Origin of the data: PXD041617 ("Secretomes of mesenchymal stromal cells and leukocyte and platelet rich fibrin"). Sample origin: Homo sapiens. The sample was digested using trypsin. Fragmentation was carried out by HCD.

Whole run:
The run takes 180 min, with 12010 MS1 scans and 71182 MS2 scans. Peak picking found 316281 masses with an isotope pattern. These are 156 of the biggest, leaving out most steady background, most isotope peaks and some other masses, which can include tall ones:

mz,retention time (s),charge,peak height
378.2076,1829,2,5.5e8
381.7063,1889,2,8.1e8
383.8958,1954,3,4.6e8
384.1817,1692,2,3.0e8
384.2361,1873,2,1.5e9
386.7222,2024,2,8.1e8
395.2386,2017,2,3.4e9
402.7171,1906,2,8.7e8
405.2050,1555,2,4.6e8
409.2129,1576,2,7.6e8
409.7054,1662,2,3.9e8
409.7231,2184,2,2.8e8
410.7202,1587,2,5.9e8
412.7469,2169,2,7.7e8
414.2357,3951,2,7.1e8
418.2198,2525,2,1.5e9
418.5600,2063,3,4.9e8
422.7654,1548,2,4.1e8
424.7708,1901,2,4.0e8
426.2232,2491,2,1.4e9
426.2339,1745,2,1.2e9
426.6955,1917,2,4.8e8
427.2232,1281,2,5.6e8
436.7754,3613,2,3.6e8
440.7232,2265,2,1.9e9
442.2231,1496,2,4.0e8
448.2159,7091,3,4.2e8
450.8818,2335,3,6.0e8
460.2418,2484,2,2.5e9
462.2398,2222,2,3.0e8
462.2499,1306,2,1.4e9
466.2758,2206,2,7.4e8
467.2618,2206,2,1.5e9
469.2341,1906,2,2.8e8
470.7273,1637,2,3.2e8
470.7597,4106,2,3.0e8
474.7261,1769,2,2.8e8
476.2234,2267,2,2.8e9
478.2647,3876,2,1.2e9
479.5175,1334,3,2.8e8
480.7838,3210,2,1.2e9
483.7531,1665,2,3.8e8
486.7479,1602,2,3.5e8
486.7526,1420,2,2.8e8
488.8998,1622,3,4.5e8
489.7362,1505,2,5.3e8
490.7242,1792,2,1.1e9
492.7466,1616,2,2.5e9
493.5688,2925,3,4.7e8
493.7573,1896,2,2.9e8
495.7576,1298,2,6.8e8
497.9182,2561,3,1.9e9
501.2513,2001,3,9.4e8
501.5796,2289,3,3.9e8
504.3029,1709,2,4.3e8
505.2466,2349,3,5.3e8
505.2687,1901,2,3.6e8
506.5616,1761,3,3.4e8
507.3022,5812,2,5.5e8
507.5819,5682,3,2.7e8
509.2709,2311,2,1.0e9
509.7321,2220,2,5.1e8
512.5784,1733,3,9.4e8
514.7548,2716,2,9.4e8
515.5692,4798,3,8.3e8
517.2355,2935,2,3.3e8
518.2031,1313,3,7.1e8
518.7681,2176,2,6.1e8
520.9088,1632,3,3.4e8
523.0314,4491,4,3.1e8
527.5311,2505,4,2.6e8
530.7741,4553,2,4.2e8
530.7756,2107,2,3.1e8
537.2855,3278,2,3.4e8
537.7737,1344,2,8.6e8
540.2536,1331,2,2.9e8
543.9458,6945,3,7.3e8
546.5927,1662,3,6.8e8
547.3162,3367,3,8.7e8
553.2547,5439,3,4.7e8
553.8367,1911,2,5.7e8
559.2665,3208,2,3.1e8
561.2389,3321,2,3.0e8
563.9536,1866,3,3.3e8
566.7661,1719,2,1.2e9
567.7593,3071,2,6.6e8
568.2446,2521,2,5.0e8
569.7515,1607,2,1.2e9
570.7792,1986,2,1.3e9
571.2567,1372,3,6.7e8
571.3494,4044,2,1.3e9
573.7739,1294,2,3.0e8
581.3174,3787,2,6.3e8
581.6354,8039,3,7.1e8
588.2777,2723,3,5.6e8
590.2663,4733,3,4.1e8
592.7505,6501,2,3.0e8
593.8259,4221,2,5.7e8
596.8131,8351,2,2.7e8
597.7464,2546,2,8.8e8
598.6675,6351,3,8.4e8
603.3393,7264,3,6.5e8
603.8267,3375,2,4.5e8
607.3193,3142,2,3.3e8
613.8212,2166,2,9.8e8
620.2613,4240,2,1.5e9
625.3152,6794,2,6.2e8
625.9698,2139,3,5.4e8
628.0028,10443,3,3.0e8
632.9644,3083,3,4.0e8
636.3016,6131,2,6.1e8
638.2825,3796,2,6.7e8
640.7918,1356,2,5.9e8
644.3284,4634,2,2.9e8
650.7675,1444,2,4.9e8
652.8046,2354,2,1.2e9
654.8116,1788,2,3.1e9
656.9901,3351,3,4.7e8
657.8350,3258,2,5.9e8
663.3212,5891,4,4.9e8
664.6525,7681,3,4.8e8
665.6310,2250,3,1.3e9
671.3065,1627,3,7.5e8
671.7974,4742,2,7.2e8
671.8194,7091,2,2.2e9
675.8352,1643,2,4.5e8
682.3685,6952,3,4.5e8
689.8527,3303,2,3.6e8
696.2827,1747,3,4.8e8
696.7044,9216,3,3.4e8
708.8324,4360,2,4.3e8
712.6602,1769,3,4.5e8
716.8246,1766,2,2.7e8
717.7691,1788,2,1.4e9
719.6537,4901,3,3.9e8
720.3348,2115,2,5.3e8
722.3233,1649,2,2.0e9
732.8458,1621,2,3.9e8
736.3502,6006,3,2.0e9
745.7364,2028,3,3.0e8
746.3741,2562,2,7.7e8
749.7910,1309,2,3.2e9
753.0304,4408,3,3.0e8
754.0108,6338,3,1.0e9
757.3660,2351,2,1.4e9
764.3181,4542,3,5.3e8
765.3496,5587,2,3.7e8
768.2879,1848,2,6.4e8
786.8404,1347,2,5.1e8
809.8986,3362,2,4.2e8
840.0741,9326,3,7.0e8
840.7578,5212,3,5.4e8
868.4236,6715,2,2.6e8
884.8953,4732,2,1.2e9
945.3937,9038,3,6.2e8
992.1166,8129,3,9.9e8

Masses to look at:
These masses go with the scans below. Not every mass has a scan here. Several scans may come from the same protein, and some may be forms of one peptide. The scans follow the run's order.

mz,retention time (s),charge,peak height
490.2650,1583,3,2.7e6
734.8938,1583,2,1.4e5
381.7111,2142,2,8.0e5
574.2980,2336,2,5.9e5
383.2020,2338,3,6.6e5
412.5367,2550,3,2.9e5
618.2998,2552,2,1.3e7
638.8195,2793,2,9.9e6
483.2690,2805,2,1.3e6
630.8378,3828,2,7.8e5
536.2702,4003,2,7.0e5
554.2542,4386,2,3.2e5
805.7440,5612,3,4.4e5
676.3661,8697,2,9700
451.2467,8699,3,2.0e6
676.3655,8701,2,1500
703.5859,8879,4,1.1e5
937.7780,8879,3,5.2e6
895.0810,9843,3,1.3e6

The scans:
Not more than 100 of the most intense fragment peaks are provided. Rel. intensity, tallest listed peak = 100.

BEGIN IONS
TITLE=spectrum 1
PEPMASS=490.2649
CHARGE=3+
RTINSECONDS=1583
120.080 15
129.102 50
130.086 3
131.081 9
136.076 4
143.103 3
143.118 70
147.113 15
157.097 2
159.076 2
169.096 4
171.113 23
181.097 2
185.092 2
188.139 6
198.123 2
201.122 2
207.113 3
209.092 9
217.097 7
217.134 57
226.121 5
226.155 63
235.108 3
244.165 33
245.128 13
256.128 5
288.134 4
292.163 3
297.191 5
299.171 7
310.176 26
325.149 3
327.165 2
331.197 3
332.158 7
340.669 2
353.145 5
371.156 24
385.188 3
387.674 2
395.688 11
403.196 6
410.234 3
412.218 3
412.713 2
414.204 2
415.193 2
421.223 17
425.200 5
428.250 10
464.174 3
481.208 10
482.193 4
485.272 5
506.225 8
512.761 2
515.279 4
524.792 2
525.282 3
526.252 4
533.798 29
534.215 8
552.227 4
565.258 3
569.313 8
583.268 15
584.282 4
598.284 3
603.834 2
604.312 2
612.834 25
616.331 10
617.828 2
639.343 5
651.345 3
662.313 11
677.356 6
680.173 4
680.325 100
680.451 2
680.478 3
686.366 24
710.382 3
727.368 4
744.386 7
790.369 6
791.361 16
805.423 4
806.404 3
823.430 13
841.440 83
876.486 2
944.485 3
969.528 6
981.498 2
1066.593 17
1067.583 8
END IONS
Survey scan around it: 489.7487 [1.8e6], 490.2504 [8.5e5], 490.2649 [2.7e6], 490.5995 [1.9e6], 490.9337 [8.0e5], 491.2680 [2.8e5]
Match: PFSAPKPQTSPSPK [confident]
From: Adenylyl cyclase-associated protein 1 (CAP1, Q01518)
Peak identities: 841.440 y8 | 226.155 y2-H2O | 217.134 a2 | 129.102 y1-H2O | 244.165 y2 | 533.798 y10 2+ | 612.834 y12 2+ | 686.366 y13 2+ | 1066.593 y10 | 421.223 y8 2+ | 147.113 y1 | 120.080 imm F | 823.430 y8-H2O | 245.128 b2 | 616.331 y6 | 428.250 y4 | 131.081 internal SA-CO | 569.313 y11 2+ | 332.158 b3 | 217.097 internal FS-H2O | 744.386 y7 | 403.196 b4 | 677.356 y13-H2O 2+ | 969.528 y9 | 256.128 internal SAP | 485.272 y9 2+ | 639.343 internal PKPQTS | 297.191 internal APK | 515.279 y5 | 169.096 internal AP | 727.368 y7-NH3 | 525.282 y10-NH3 2+ | 235.108 internal FS | 130.086 y1-NH3 | 598.284 internal PQTSPS | 331.197 y3 | 385.188 b4-H2O | 410.234 y4-H2O | 412.218 y8-H2O 2+ | 207.113 internal FS-CO | 412.713 y8-NH3 2+ | 524.792 y10-H2O 2+ | 157.097 y3-H2O 2+ | 327.165 internal PQT | 604.312 b12-H2O 2+ | 185.092 internal SP | 603.834 y12-H2O 2+ | 512.761 b10-NH3 2+ | 159.076 internal SA

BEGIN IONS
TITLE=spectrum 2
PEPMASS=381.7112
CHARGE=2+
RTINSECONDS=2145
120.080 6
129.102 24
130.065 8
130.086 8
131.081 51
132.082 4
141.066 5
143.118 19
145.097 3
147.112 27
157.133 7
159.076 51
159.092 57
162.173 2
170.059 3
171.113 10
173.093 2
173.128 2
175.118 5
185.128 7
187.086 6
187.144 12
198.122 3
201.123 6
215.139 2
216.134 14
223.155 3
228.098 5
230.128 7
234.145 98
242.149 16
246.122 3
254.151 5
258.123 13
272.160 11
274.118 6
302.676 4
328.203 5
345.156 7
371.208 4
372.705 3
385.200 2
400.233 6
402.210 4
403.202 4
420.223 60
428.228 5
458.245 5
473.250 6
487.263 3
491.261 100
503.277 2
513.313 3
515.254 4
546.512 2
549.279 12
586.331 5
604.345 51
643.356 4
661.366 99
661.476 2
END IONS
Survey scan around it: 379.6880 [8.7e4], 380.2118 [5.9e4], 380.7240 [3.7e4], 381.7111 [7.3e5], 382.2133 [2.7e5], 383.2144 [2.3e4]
Match: TGLAWSK [confident]
From: Adenylyl cyclase-associated protein 1 (CAP1, Q01518)
Peak identities: 491.261 y4 | 661.366 y6 | 234.145 y2 | 420.223 y3 | 159.092 imm W | 604.345 y5 | 159.076 b2 | 131.081 a2 | 147.112 y1 | 129.102 y1-H2O | 143.118 internal GL-CO | 242.149 internal GLA | 216.134 y2-H2O | 258.123 internal AW | 272.160 b3 | 171.113 internal GL | 130.086 y1-NH3 | 157.133 internal LA-CO | 345.156 internal AWS | 185.128 internal LA | 230.128 internal AW-CO | 274.118 internal WS | 473.250 y4-H2O | 428.228 internal GLAW | 586.331 y5-H2O | 254.151 b3-H2O | 141.066 b2-H2O | 371.208 internal LAW | 403.202 y3-NH3 | 643.356 y6-H2O | 402.210 y3-H2O | 302.676 y5 2+ | 246.122 internal WS-CO | 372.705 precursor-H2O 2+

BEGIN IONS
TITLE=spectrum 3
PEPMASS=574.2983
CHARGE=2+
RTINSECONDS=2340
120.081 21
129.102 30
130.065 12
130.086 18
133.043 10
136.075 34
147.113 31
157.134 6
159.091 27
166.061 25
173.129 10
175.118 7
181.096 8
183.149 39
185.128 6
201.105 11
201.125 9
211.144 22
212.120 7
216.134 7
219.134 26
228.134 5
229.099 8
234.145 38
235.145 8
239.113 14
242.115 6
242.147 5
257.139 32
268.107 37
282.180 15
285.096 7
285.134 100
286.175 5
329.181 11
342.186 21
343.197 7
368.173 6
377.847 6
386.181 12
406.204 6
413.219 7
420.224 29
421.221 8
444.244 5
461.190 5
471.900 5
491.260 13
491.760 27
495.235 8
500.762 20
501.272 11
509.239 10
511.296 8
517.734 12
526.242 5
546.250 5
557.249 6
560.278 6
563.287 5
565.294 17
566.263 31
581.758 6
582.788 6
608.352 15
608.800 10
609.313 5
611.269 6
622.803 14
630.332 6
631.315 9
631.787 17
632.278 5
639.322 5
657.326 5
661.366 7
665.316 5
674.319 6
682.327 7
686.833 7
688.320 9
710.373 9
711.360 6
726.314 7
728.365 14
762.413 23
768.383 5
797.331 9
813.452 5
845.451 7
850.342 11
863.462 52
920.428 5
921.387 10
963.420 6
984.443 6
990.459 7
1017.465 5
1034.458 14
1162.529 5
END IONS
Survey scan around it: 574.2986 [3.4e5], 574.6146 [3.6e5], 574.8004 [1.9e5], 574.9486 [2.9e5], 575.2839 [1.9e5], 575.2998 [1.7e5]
Against scan 2, the neutral mass is about 385.17 Da heavier. Shared peaks include that scan's y1, y2, y3, y4 and y6.
Match: FHTTGLAWSK [confident]
From: Adenylyl cyclase-associated protein 1 (CAP1, Q01518)
Peak identities: 285.134 b2 | 863.462 y8 | 234.145 y2 | 257.139 a2 | 147.113 y1 | 129.102 y1-H2O | 420.224 y3 | 491.760 y9-H2O 2+ | 159.091 imm W | 762.413 y7 | 120.081 imm F | 500.762 y9 2+ | 130.086 y1-NH3 | 565.294 precursor-H2O 2+ | 728.365 b7 | 491.260 y4 | 386.181 b3 | 845.451 y8-H2O | 343.197 internal TGLA | 661.366 y6 | 216.134 y2-H2O | 368.173 b3-H2O | 526.242 b5-H2O | 639.322 b6-H2O

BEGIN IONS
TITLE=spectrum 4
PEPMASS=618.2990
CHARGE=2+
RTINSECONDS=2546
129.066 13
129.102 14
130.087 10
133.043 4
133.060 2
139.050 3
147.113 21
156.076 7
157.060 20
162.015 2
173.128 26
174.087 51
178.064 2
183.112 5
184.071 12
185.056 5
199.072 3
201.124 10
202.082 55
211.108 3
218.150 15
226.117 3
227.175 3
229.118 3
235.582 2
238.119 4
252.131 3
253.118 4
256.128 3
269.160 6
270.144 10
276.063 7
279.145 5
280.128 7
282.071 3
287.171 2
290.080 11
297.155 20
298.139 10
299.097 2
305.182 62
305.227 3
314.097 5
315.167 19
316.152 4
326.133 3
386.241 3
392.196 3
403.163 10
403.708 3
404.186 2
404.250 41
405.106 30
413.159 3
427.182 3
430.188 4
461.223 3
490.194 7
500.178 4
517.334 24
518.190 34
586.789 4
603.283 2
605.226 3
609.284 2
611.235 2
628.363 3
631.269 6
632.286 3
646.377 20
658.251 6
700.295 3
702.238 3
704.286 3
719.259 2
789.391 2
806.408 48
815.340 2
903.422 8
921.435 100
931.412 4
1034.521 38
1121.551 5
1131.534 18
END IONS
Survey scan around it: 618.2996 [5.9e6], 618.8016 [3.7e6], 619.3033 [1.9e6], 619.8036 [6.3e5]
Match: NSLDC[Carbamidomethyl]EIVSAK [confident]
From: Adenylyl cyclase-associated protein 1 (CAP1, Q01518)
Peak identities: 921.435 y8 | 305.182 y3 | 202.082 b2 | 174.087 a2 | 806.408 y7 | 404.250 y4 | 1034.521 y9 | 518.190 internal LDC[Carbamidomethyl]E | 405.106 internal DC[Carbamidomethyl]E | 517.334 y5 | 147.113 y1 | 297.155 b3-H2O | 646.377 y6 | 315.167 b3 | 218.150 y2 | 129.102 y1-H2O | 184.071 b2-H2O | 290.080 internal C[Carbamidomethyl]E | 298.139 b3-NH3 | 403.163 internal C[Carbamidomethyl]EI | 130.087 y1-NH3 | 201.124 y2-NH3 | 903.422 y8-H2O | 276.063 internal DC[Carbamidomethyl] | 1121.551 y10 | 185.056 b2-NH3 | 133.043 imm C(cam) | 316.152 internal SLD | 931.412 b8 | 403.708 y7 2+ | 702.238 b6-NH3 | 628.363 y6-H2O | 386.241 y4-H2O | 229.118 internal LD | 461.223 y8 2+ | 287.171 a3

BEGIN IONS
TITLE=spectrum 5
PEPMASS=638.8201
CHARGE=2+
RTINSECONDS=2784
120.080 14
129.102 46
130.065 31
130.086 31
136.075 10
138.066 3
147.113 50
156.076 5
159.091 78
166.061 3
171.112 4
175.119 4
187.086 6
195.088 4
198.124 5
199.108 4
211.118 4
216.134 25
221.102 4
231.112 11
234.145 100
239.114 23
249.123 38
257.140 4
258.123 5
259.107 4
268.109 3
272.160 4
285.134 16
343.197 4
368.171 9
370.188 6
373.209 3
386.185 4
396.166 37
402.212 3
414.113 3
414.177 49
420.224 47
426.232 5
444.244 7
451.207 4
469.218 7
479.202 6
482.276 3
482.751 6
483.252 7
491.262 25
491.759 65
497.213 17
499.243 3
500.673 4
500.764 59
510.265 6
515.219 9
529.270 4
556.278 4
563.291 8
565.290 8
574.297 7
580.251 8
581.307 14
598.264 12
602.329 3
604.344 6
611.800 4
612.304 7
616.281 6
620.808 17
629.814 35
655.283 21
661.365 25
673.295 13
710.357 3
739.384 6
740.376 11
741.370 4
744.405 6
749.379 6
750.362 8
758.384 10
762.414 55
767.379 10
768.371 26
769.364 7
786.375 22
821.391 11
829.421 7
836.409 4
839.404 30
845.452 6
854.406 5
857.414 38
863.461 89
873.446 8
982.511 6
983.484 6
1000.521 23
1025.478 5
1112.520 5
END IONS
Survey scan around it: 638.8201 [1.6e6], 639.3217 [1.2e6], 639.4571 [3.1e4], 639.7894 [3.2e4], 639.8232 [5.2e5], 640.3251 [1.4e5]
Against scan 3, the neutral mass is about 129.04 Da heavier. Recurring here: that scan's y1, y2, y3, y4, y6, y7, y8 and y9 2+. Moved by the same mass: that scan's b2 to 414.177 (b3 here), b3 to 515.219 (b4 here), b7 to 857.414 (b8 here).
Match: EFHTTGLAWSK [confident]
From: Adenylyl cyclase-associated protein 1 (CAP1, Q01518)
Peak identities: 234.145 y2 | 863.461 y8 | 159.091 imm W | 491.759 y9-H2O 2+ | 500.764 y9 2+ | 762.414 y7 | 147.113 y1 | 414.177 b3 | 420.224 y3 | 129.102 y1-H2O | 857.414 b8 | 249.123 a2 | 396.166 b3-H2O | 629.814 precursor-H2O 2+ | 130.086 y1-NH3 | 839.404 b8-H2O | 768.371 b7-H2O | 491.262 y4 | 216.134 y2-H2O | 661.365 y6 | 239.114 internal HT | 1000.521 y9 | 786.375 b7 | 655.283 b6-H2O | 497.213 b4-H2O | 285.134 internal FH | 120.080 imm F | 673.295 b6 | 598.264 b5-H2O | 758.384 a7 | 515.219 b4 | 565.290 y10-H2O 2+ | 574.297 y10 2+ | 829.421 a8 | 604.344 y5 | 983.484 y9-NH3 | 845.452 y8-H2O | 982.511 y9-H2O | 744.405 y7-H2O | 258.123 internal AW | 1025.478 b9-H2O | 1112.520 b10-H2O | 259.107 b2-H2O | 343.197 internal TGLA | 272.160 internal TGL | 221.102 internal HT-H2O | 171.112 internal GL | 211.118 internal HT-CO | 257.140 internal FH-CO | 386.185 a3 | 402.212 y3-H2O | 373.209 internal TTGL

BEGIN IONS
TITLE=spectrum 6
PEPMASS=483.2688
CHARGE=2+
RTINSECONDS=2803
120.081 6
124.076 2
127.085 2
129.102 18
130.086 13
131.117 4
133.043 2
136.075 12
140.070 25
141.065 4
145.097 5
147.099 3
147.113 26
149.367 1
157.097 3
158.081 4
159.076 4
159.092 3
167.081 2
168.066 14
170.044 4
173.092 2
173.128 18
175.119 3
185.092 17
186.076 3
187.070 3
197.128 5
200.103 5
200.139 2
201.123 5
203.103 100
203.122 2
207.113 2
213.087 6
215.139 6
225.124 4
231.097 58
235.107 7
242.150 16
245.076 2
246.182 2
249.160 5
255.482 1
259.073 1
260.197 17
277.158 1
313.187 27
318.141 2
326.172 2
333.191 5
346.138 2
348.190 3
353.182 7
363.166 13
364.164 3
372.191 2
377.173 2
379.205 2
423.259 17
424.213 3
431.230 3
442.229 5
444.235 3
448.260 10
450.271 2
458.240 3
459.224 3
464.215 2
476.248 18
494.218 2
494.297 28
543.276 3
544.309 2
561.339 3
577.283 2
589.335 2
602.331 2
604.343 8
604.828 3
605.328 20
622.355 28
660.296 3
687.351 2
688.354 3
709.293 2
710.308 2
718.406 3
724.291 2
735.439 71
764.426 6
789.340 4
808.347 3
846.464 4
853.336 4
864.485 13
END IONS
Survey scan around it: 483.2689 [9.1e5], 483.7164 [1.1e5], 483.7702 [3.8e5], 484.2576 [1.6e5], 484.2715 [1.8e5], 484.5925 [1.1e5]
Match: TELQAYIK [confident]
From: Adenylyl cyclase-associated protein 1 (CAP1, Q01518)
Peak identities: 203.103 a2 | 735.439 y6 | 231.097 b2 | 494.297 y4 | 622.355 y5 | 313.187 internal LQA | 147.113 y1 | 605.328 y5-NH3 | 476.248 internal LQAY | 129.102 y1-H2O | 260.197 y2 | 423.259 y3 | 242.150 internal LQ | 130.086 y1-NH3 | 363.166 internal QAY | 864.485 y7 | 136.075 imm Y | 235.107 internal AY | 213.087 b2-H2O | 200.103 internal QA | 442.229 internal ELQA | 846.464 y7-H2O | 348.190 internal AYI | 718.406 y6-NH3 | 543.276 b5 | 326.172 b3-H2O | 207.113 internal AY-CO

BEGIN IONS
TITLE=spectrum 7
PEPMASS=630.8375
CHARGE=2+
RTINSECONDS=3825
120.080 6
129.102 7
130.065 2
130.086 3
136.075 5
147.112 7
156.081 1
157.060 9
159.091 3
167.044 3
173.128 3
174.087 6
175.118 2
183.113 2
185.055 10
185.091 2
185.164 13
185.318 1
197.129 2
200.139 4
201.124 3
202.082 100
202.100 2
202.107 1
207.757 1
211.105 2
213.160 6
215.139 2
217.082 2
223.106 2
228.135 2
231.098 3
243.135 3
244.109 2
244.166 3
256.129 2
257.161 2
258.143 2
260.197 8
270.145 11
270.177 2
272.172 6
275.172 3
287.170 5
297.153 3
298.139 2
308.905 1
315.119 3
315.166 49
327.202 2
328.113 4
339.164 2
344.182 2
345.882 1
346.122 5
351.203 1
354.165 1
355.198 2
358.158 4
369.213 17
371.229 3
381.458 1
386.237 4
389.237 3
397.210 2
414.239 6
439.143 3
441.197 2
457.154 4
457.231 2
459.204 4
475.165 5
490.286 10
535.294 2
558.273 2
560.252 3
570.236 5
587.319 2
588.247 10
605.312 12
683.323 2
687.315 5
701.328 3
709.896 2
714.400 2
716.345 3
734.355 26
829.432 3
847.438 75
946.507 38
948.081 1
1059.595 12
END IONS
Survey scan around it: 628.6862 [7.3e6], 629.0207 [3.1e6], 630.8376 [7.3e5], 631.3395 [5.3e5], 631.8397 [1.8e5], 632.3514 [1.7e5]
Match: SNLVIEDTELK [confident]
From: Adenylyl cyclase-associated protein 1 (CAP1, Q01518)
Peak identities: 202.082 b2 | 847.438 y7 | 315.166 b3 | 946.507 y8 | 734.355 y6 | 185.164 internal LV-CO | 1059.595 y9 | 605.312 y5 | 490.286 y4 | 185.055 b2-NH3 | 260.197 y2 | 147.112 y1 | 129.102 y1-H2O | 213.160 internal LV | 174.087 a2 | 346.122 internal EDT | 287.170 a3 | 475.165 internal EDTE | 328.113 internal EDT-H2O | 200.139 internal NL-CO | 459.204 internal IEDT | 358.158 internal IED | 716.345 y6-H2O | 389.237 y3 | 130.086 y1-NH3 | 243.135 internal IE | 231.098 internal TE | 297.153 b3-H2O | 371.229 y3-H2O | 829.432 y7-H2O | 217.082 internal DT | 228.135 internal NL | 327.202 internal NLV | 397.210 b4-NH3 | 298.139 b3-NH3 | 587.319 y10 2+ | 215.139 internal IE-CO | 344.182 internal TEL | 457.231 internal VIED

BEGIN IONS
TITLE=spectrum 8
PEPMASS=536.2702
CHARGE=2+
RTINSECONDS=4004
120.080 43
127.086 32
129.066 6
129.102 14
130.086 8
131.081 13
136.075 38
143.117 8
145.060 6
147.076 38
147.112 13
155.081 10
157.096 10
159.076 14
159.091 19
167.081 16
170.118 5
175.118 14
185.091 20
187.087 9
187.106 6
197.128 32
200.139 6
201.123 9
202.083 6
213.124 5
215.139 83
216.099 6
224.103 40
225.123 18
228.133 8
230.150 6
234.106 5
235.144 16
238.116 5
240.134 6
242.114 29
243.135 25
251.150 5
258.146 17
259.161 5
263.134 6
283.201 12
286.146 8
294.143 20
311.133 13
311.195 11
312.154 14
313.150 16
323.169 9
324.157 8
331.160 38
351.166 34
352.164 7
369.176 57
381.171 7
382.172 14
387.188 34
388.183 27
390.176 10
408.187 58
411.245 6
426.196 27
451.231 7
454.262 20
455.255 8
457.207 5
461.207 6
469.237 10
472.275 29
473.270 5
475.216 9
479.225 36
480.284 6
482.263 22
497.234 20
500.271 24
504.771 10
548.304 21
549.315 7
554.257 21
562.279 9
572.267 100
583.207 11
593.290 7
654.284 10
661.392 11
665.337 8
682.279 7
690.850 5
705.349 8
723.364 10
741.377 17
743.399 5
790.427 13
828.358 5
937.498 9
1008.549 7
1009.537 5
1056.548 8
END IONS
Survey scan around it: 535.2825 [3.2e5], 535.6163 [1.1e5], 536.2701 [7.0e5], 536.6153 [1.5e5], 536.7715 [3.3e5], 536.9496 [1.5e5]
Match: ELSGLPSGPSAG [confident]
From: Adenylyl cyclase-associated protein 1 (CAP1, Q01518)
Peak identities: 572.267 y7 | 215.139 a2 | 369.176 b4-H2O | 224.103 internal PSG-H2O | 147.076 y2 | 331.160 y4 | 387.188 b4 | 472.275 a5 | 242.114 internal PSG | 426.196 internal PSGPS | 388.183 y5 | 243.135 b2 | 500.271 b5 | 482.263 b5-H2O | 554.257 y7-H2O | 497.234 internal PSGPSA | 225.123 b2-H2O | 741.377 b8 | 258.146 internal LSG | 313.150 y4-H2O | 312.154 b3-H2O | 723.364 b8-H2O | 475.216 y6 | 240.134 internal LSG-H2O | 129.066 y2-H2O | 216.099 y3-H2O | 457.207 y6-H2O | 234.106 y3

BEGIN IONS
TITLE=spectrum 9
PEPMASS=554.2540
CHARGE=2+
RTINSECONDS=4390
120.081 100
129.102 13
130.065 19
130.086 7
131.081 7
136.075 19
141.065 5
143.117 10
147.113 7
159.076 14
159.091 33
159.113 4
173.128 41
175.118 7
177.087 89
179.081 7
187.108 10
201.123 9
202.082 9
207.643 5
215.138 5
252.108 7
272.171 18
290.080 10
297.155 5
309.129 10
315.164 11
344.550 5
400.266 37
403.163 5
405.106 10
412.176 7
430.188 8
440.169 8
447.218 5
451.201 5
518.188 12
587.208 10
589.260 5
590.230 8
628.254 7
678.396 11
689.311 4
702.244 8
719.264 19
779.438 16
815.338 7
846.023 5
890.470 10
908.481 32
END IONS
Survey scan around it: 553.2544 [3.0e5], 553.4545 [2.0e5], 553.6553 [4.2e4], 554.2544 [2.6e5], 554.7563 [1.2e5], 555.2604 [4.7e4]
Compared with scan 4, this peptide measures about 128.09 Da lighter. Recurring here: scan 4's b2 and b3. Shifted by that mass: scan 4's y3 to 177.087 (y2 here).
Match: NSLDC[Carbamidomethyl]EIVSA [confident]
From: Adenylyl cyclase-associated protein 1 (CAP1, Q01518)
Peak identities: 177.087 y2 | 719.264 b6 | 159.076 y2-H2O | 518.188 internal LDC[Carbamidomethyl]E | 315.164 b3 | 405.106 internal DC[Carbamidomethyl]E | 202.082 b2 | 430.188 b4 | 702.244 b6-NH3 | 590.230 b5 | 412.176 b4-H2O | 815.338 b7-NH3 | 403.163 internal C[Carbamidomethyl]EI | 297.155 b3-H2O

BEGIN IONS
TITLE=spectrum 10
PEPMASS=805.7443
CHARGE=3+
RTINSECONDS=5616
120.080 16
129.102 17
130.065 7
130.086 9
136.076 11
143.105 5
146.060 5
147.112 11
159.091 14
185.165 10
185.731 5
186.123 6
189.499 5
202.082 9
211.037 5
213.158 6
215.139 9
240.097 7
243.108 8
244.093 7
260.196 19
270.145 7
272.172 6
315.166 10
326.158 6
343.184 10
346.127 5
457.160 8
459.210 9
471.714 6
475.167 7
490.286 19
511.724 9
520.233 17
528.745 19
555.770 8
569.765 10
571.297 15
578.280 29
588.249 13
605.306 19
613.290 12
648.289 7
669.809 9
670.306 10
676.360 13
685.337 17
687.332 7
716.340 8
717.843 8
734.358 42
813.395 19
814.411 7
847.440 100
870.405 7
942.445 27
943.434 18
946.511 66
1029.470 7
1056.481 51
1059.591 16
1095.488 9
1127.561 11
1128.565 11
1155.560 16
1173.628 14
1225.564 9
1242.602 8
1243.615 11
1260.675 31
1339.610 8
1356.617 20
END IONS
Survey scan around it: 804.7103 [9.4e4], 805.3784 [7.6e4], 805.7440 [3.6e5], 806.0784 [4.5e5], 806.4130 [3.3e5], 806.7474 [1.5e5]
Against scan 7, the neutral mass is about 1154.55 Da heavier. Recurring here: that scan's y1, y2, y4, y5, y6, y7, y8 and y9. Shifted by that mass: scan 7's b2 to 1356.617 (b11 here).
Match: WRVENQENVSNLVIEDTELK [confident]
From: Adenylyl cyclase-associated protein 1 (CAP1, Q01518)
Peak identities: 847.440 y7 | 946.511 y8 | 1056.481 b8 | 734.358 y6 | 1260.675 y11 | 578.280 b9 2+ | 942.445 b7 | 1356.617 b11 | 605.306 y5 | 813.395 b6 | 490.286 y4 | 260.196 y2 | 528.745 b8 2+ | 520.233 b8-NH3 2+ | 129.102 y1-H2O | 685.337 b5 | 1155.560 b9 | 1059.591 y9 | 571.297 b4 | 1173.628 y10 | 159.091 imm W | 613.290 b10-NH3 2+ | 1127.561 a9 | 1128.565 a9 iso1 | 147.112 y1 | 1243.615 b10 iso1 | 569.765 b9-NH3 2+ | 343.184 b2 | 315.166 internal SNL | 670.306 b11-NH3 2+ | 185.165 internal LV-CO | 130.086 y1-NH3 | 669.809 b11-H2O 2+ | 459.210 internal IEDT | 1225.564 b10-NH3 | 202.082 internal SN | 1339.610 b11-NH3 | 716.340 y6-H2O | 1242.602 b10 | 243.108 internal NQ | 475.167 internal EDTE | 244.093 internal EN | 326.158 b2-NH3 | 213.158 internal LV

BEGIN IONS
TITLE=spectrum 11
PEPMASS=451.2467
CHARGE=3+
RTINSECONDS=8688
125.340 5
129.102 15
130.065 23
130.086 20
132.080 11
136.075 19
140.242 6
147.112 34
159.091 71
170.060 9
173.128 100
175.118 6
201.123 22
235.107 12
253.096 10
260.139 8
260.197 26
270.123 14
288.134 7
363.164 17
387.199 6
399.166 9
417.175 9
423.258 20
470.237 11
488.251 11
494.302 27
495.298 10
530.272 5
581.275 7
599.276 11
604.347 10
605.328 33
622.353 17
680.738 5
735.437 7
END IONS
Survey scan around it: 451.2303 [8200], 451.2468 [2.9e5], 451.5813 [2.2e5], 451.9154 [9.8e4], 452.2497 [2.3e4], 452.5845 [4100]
Against scan 6, this peptide measures about 386.20 Da heavier. Shared peaks include that scan's y1, y2, y3, y4, y5 and y6.
Match: SIWTELQAYIK [confident]
From: Adenylyl cyclase-associated protein 1 (CAP1, Q01518)
Peak identities: 173.128 a2 | 159.091 imm W | 147.112 y1 | 605.328 y5-NH3 | 494.302 y4 | 260.197 y2 | 201.123 b2 | 130.086 y1-NH3 | 423.258 y3 | 136.075 imm Y | 622.353 y5 | 363.164 internal QAY | 129.102 y1-H2O | 270.123 internal WT-H2O | 235.107 internal AY | 488.251 b4 | 470.237 b4-H2O | 599.276 b5-H2O | 399.166 internal WTE-H2O | 417.175 internal WTE | 260.139 internal WT-CO | 288.134 internal WT | 735.437 y6 | 387.199 b3

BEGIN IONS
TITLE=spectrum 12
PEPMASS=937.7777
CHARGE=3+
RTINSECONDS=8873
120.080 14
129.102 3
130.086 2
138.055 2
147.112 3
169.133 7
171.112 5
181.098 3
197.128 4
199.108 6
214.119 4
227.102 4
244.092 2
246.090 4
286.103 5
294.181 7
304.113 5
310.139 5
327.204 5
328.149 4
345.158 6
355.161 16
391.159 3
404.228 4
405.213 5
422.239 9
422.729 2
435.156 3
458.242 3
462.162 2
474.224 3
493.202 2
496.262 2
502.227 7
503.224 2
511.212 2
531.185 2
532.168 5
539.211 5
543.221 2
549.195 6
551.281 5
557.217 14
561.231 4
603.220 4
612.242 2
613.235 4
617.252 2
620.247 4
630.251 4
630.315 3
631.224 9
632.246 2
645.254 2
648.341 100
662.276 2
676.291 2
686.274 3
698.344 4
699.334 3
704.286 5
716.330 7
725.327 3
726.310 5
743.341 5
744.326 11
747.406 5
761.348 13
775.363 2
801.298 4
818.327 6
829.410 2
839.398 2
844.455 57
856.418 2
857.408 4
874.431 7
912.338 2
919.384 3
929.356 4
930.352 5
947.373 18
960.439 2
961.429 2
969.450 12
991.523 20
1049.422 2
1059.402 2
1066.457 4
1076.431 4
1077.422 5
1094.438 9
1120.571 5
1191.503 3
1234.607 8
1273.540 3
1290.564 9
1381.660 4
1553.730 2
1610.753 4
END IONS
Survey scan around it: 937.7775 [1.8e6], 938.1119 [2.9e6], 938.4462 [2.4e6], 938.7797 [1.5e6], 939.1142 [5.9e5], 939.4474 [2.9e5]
Match: SSEMNVLIPTEGGDFNEFPVPEQFK [confident]
From: Adenylyl cyclase-associated protein 1 (CAP1, Q01518)
Peak identities: 648.341 y5 | 844.455 y7 | 991.523 y8 | 355.161 internal PEQ | 557.217 internal PTEGGD | 120.080 imm F | 761.348 b7 | 969.450 y17 2+ | 744.326 b7-NH3 | 422.239 y3 | 1234.607 y10 | 294.181 y2 | 169.133 internal PV-CO | 874.431 b8 | 502.227 internal PEQF | 199.108 internal PT | 549.195 b5 | 345.158 internal MNV | 286.103 b3-H2O | 747.406 y6 | 310.139 internal PTE-H2O | 405.213 y3-NH3 | 551.281 y4 | 532.168 b5-NH3 | 1120.571 y9 | 327.204 internal NVL | 743.341 b7-H2O | 171.112 internal PT-CO | 304.113 b3 | 227.102 internal PE | 630.251 b6-H2O | 698.344 internal PVPEQF | 246.090 internal MN | 1381.660 y11 | 857.408 b8-NH3 | 197.128 internal PV | 404.228 y3-H2O | 1610.753 y14 | 328.149 internal PTE | 214.119 internal NV | 147.112 y1 | 391.159 internal FNE | 181.098 internal PT-H2O | 630.315 y5-H2O | 435.156 b4 | 458.242 internal MNVL | 129.102 y1-H2O | 244.092 internal NE | 531.185 b5-H2O | 960.439 y17-H2O 2+ | 462.162 internal SEMN | 422.729 y7 2+ | 130.086 y1-NH3 | 856.418 b8-H2O | 496.262 y8 2+ | 1553.730 y13

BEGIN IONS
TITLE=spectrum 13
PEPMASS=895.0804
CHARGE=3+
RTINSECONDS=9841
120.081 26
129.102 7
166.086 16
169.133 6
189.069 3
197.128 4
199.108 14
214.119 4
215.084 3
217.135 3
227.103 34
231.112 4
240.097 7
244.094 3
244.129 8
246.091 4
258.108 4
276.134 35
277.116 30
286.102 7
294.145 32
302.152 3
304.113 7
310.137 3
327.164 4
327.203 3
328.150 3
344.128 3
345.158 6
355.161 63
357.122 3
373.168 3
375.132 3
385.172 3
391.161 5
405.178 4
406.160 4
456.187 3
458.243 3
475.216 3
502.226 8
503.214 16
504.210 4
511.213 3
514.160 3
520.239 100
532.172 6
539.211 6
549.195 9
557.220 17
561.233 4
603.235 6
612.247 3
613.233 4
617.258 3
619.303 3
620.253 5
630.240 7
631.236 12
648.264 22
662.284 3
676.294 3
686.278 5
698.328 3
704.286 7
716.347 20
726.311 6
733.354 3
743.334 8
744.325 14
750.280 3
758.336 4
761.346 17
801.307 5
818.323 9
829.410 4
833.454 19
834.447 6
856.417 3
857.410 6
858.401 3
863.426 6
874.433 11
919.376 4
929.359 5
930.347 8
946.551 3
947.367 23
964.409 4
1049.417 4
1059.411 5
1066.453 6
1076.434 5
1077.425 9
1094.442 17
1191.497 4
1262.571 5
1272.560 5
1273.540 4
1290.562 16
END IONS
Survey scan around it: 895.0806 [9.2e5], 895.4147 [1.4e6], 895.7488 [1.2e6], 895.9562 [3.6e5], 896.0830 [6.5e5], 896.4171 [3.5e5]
Against scan 12, the neutral mass is about 128.09 Da lighter. The peaks in common include that scan's b3, b5, b7 and b8. Shifted by that mass: that scan's y2 to 166.086 (y1 here), y3 to 294.145 (y2 here), y5 to 520.239 (y4 here), y6 to 619.303 (y5 here), y8 to 863.426 (y7 here).
Match: SSEMNVLIPTEGGDFNEFPVPEQF [fairly confident]
From: Adenylyl cyclase-associated protein 1 (CAP1, Q01518)
Peak identities: 520.239 y4 | 355.161 internal PEQ | 276.134 y2-H2O | 294.145 y2 | 277.116 y2-NH3 | 120.081 imm F | 648.264 b6 | 761.346 b7 | 557.220 internal PTEGGD | 503.214 y4-NH3 | 166.086 y1 | 744.325 b7-NH3 | 631.236 b6-NH3 | 874.433 b8 | 549.195 b5 | 502.226 y4-H2O | 743.334 b7-H2O | 286.102 b3-H2O | 304.113 b3 | 532.172 b5-NH3 | 345.158 internal MNV | 857.410 b8-NH3 | 863.426 y7 | 391.161 internal FNE | 406.160 y3-NH3 | 405.178 y3-H2O | 385.172 internal PTEG | 856.417 b8-H2O | 357.122 internal EMN-H2O | 375.132 internal EMN | 327.203 internal NVL | 619.303 y5 | 310.137 internal PTE-H2O | 244.094 internal EGG | 458.243 internal MNVL | 328.150 internal PTE | 733.354 a7

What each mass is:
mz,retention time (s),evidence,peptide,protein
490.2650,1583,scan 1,PFSAPKPQTSPSPK,CAP1
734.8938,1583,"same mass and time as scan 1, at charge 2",PFSAPKPQTSPSPK,CAP1
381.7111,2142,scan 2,TGLAWSK,CAP1
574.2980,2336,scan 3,FHTTGLAWSK,CAP1
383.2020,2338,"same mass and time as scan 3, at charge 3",FHTTGLAWSK,CAP1
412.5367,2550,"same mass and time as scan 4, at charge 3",NSLDC[Carbamidomethyl]EIVSAK,CAP1
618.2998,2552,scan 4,NSLDC[Carbamidomethyl]EIVSAK,CAP1
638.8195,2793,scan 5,EFHTTGLAWSK,CAP1
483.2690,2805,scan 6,TELQAYIK,CAP1
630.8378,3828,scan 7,SNLVIEDTELK,CAP1
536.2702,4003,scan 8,ELSGLPSGPSAG,CAP1
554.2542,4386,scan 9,NSLDC[Carbamidomethyl]EIVSA,CAP1
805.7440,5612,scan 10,WRVENQENVSNLVIEDTELK,CAP1
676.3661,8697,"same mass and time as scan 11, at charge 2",SIWTELQAYIK,CAP1
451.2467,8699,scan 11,SIWTELQAYIK,CAP1
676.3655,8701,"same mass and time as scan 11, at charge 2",SIWTELQAYIK,CAP1
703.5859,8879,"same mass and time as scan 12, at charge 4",SSEMNVLIPTEGGDFNEFPVPEQFK,CAP1
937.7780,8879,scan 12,SSEMNVLIPTEGGDFNEFPVPEQFK,CAP1
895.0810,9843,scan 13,SSEMNVLIPTEGGDFNEFPVPEQF,CAP1

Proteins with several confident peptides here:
- Scans 1, 2, 3, 4, 5, 6, 7, 8, 9, 10, 11, 12 and 13: 13 peptides of Adenylyl cyclase-associated protein 1 (CAP1, Q01518). These scans cover residues 188-209, 216-227, 299-312, 329-348 and 423-458 of its 475 residues.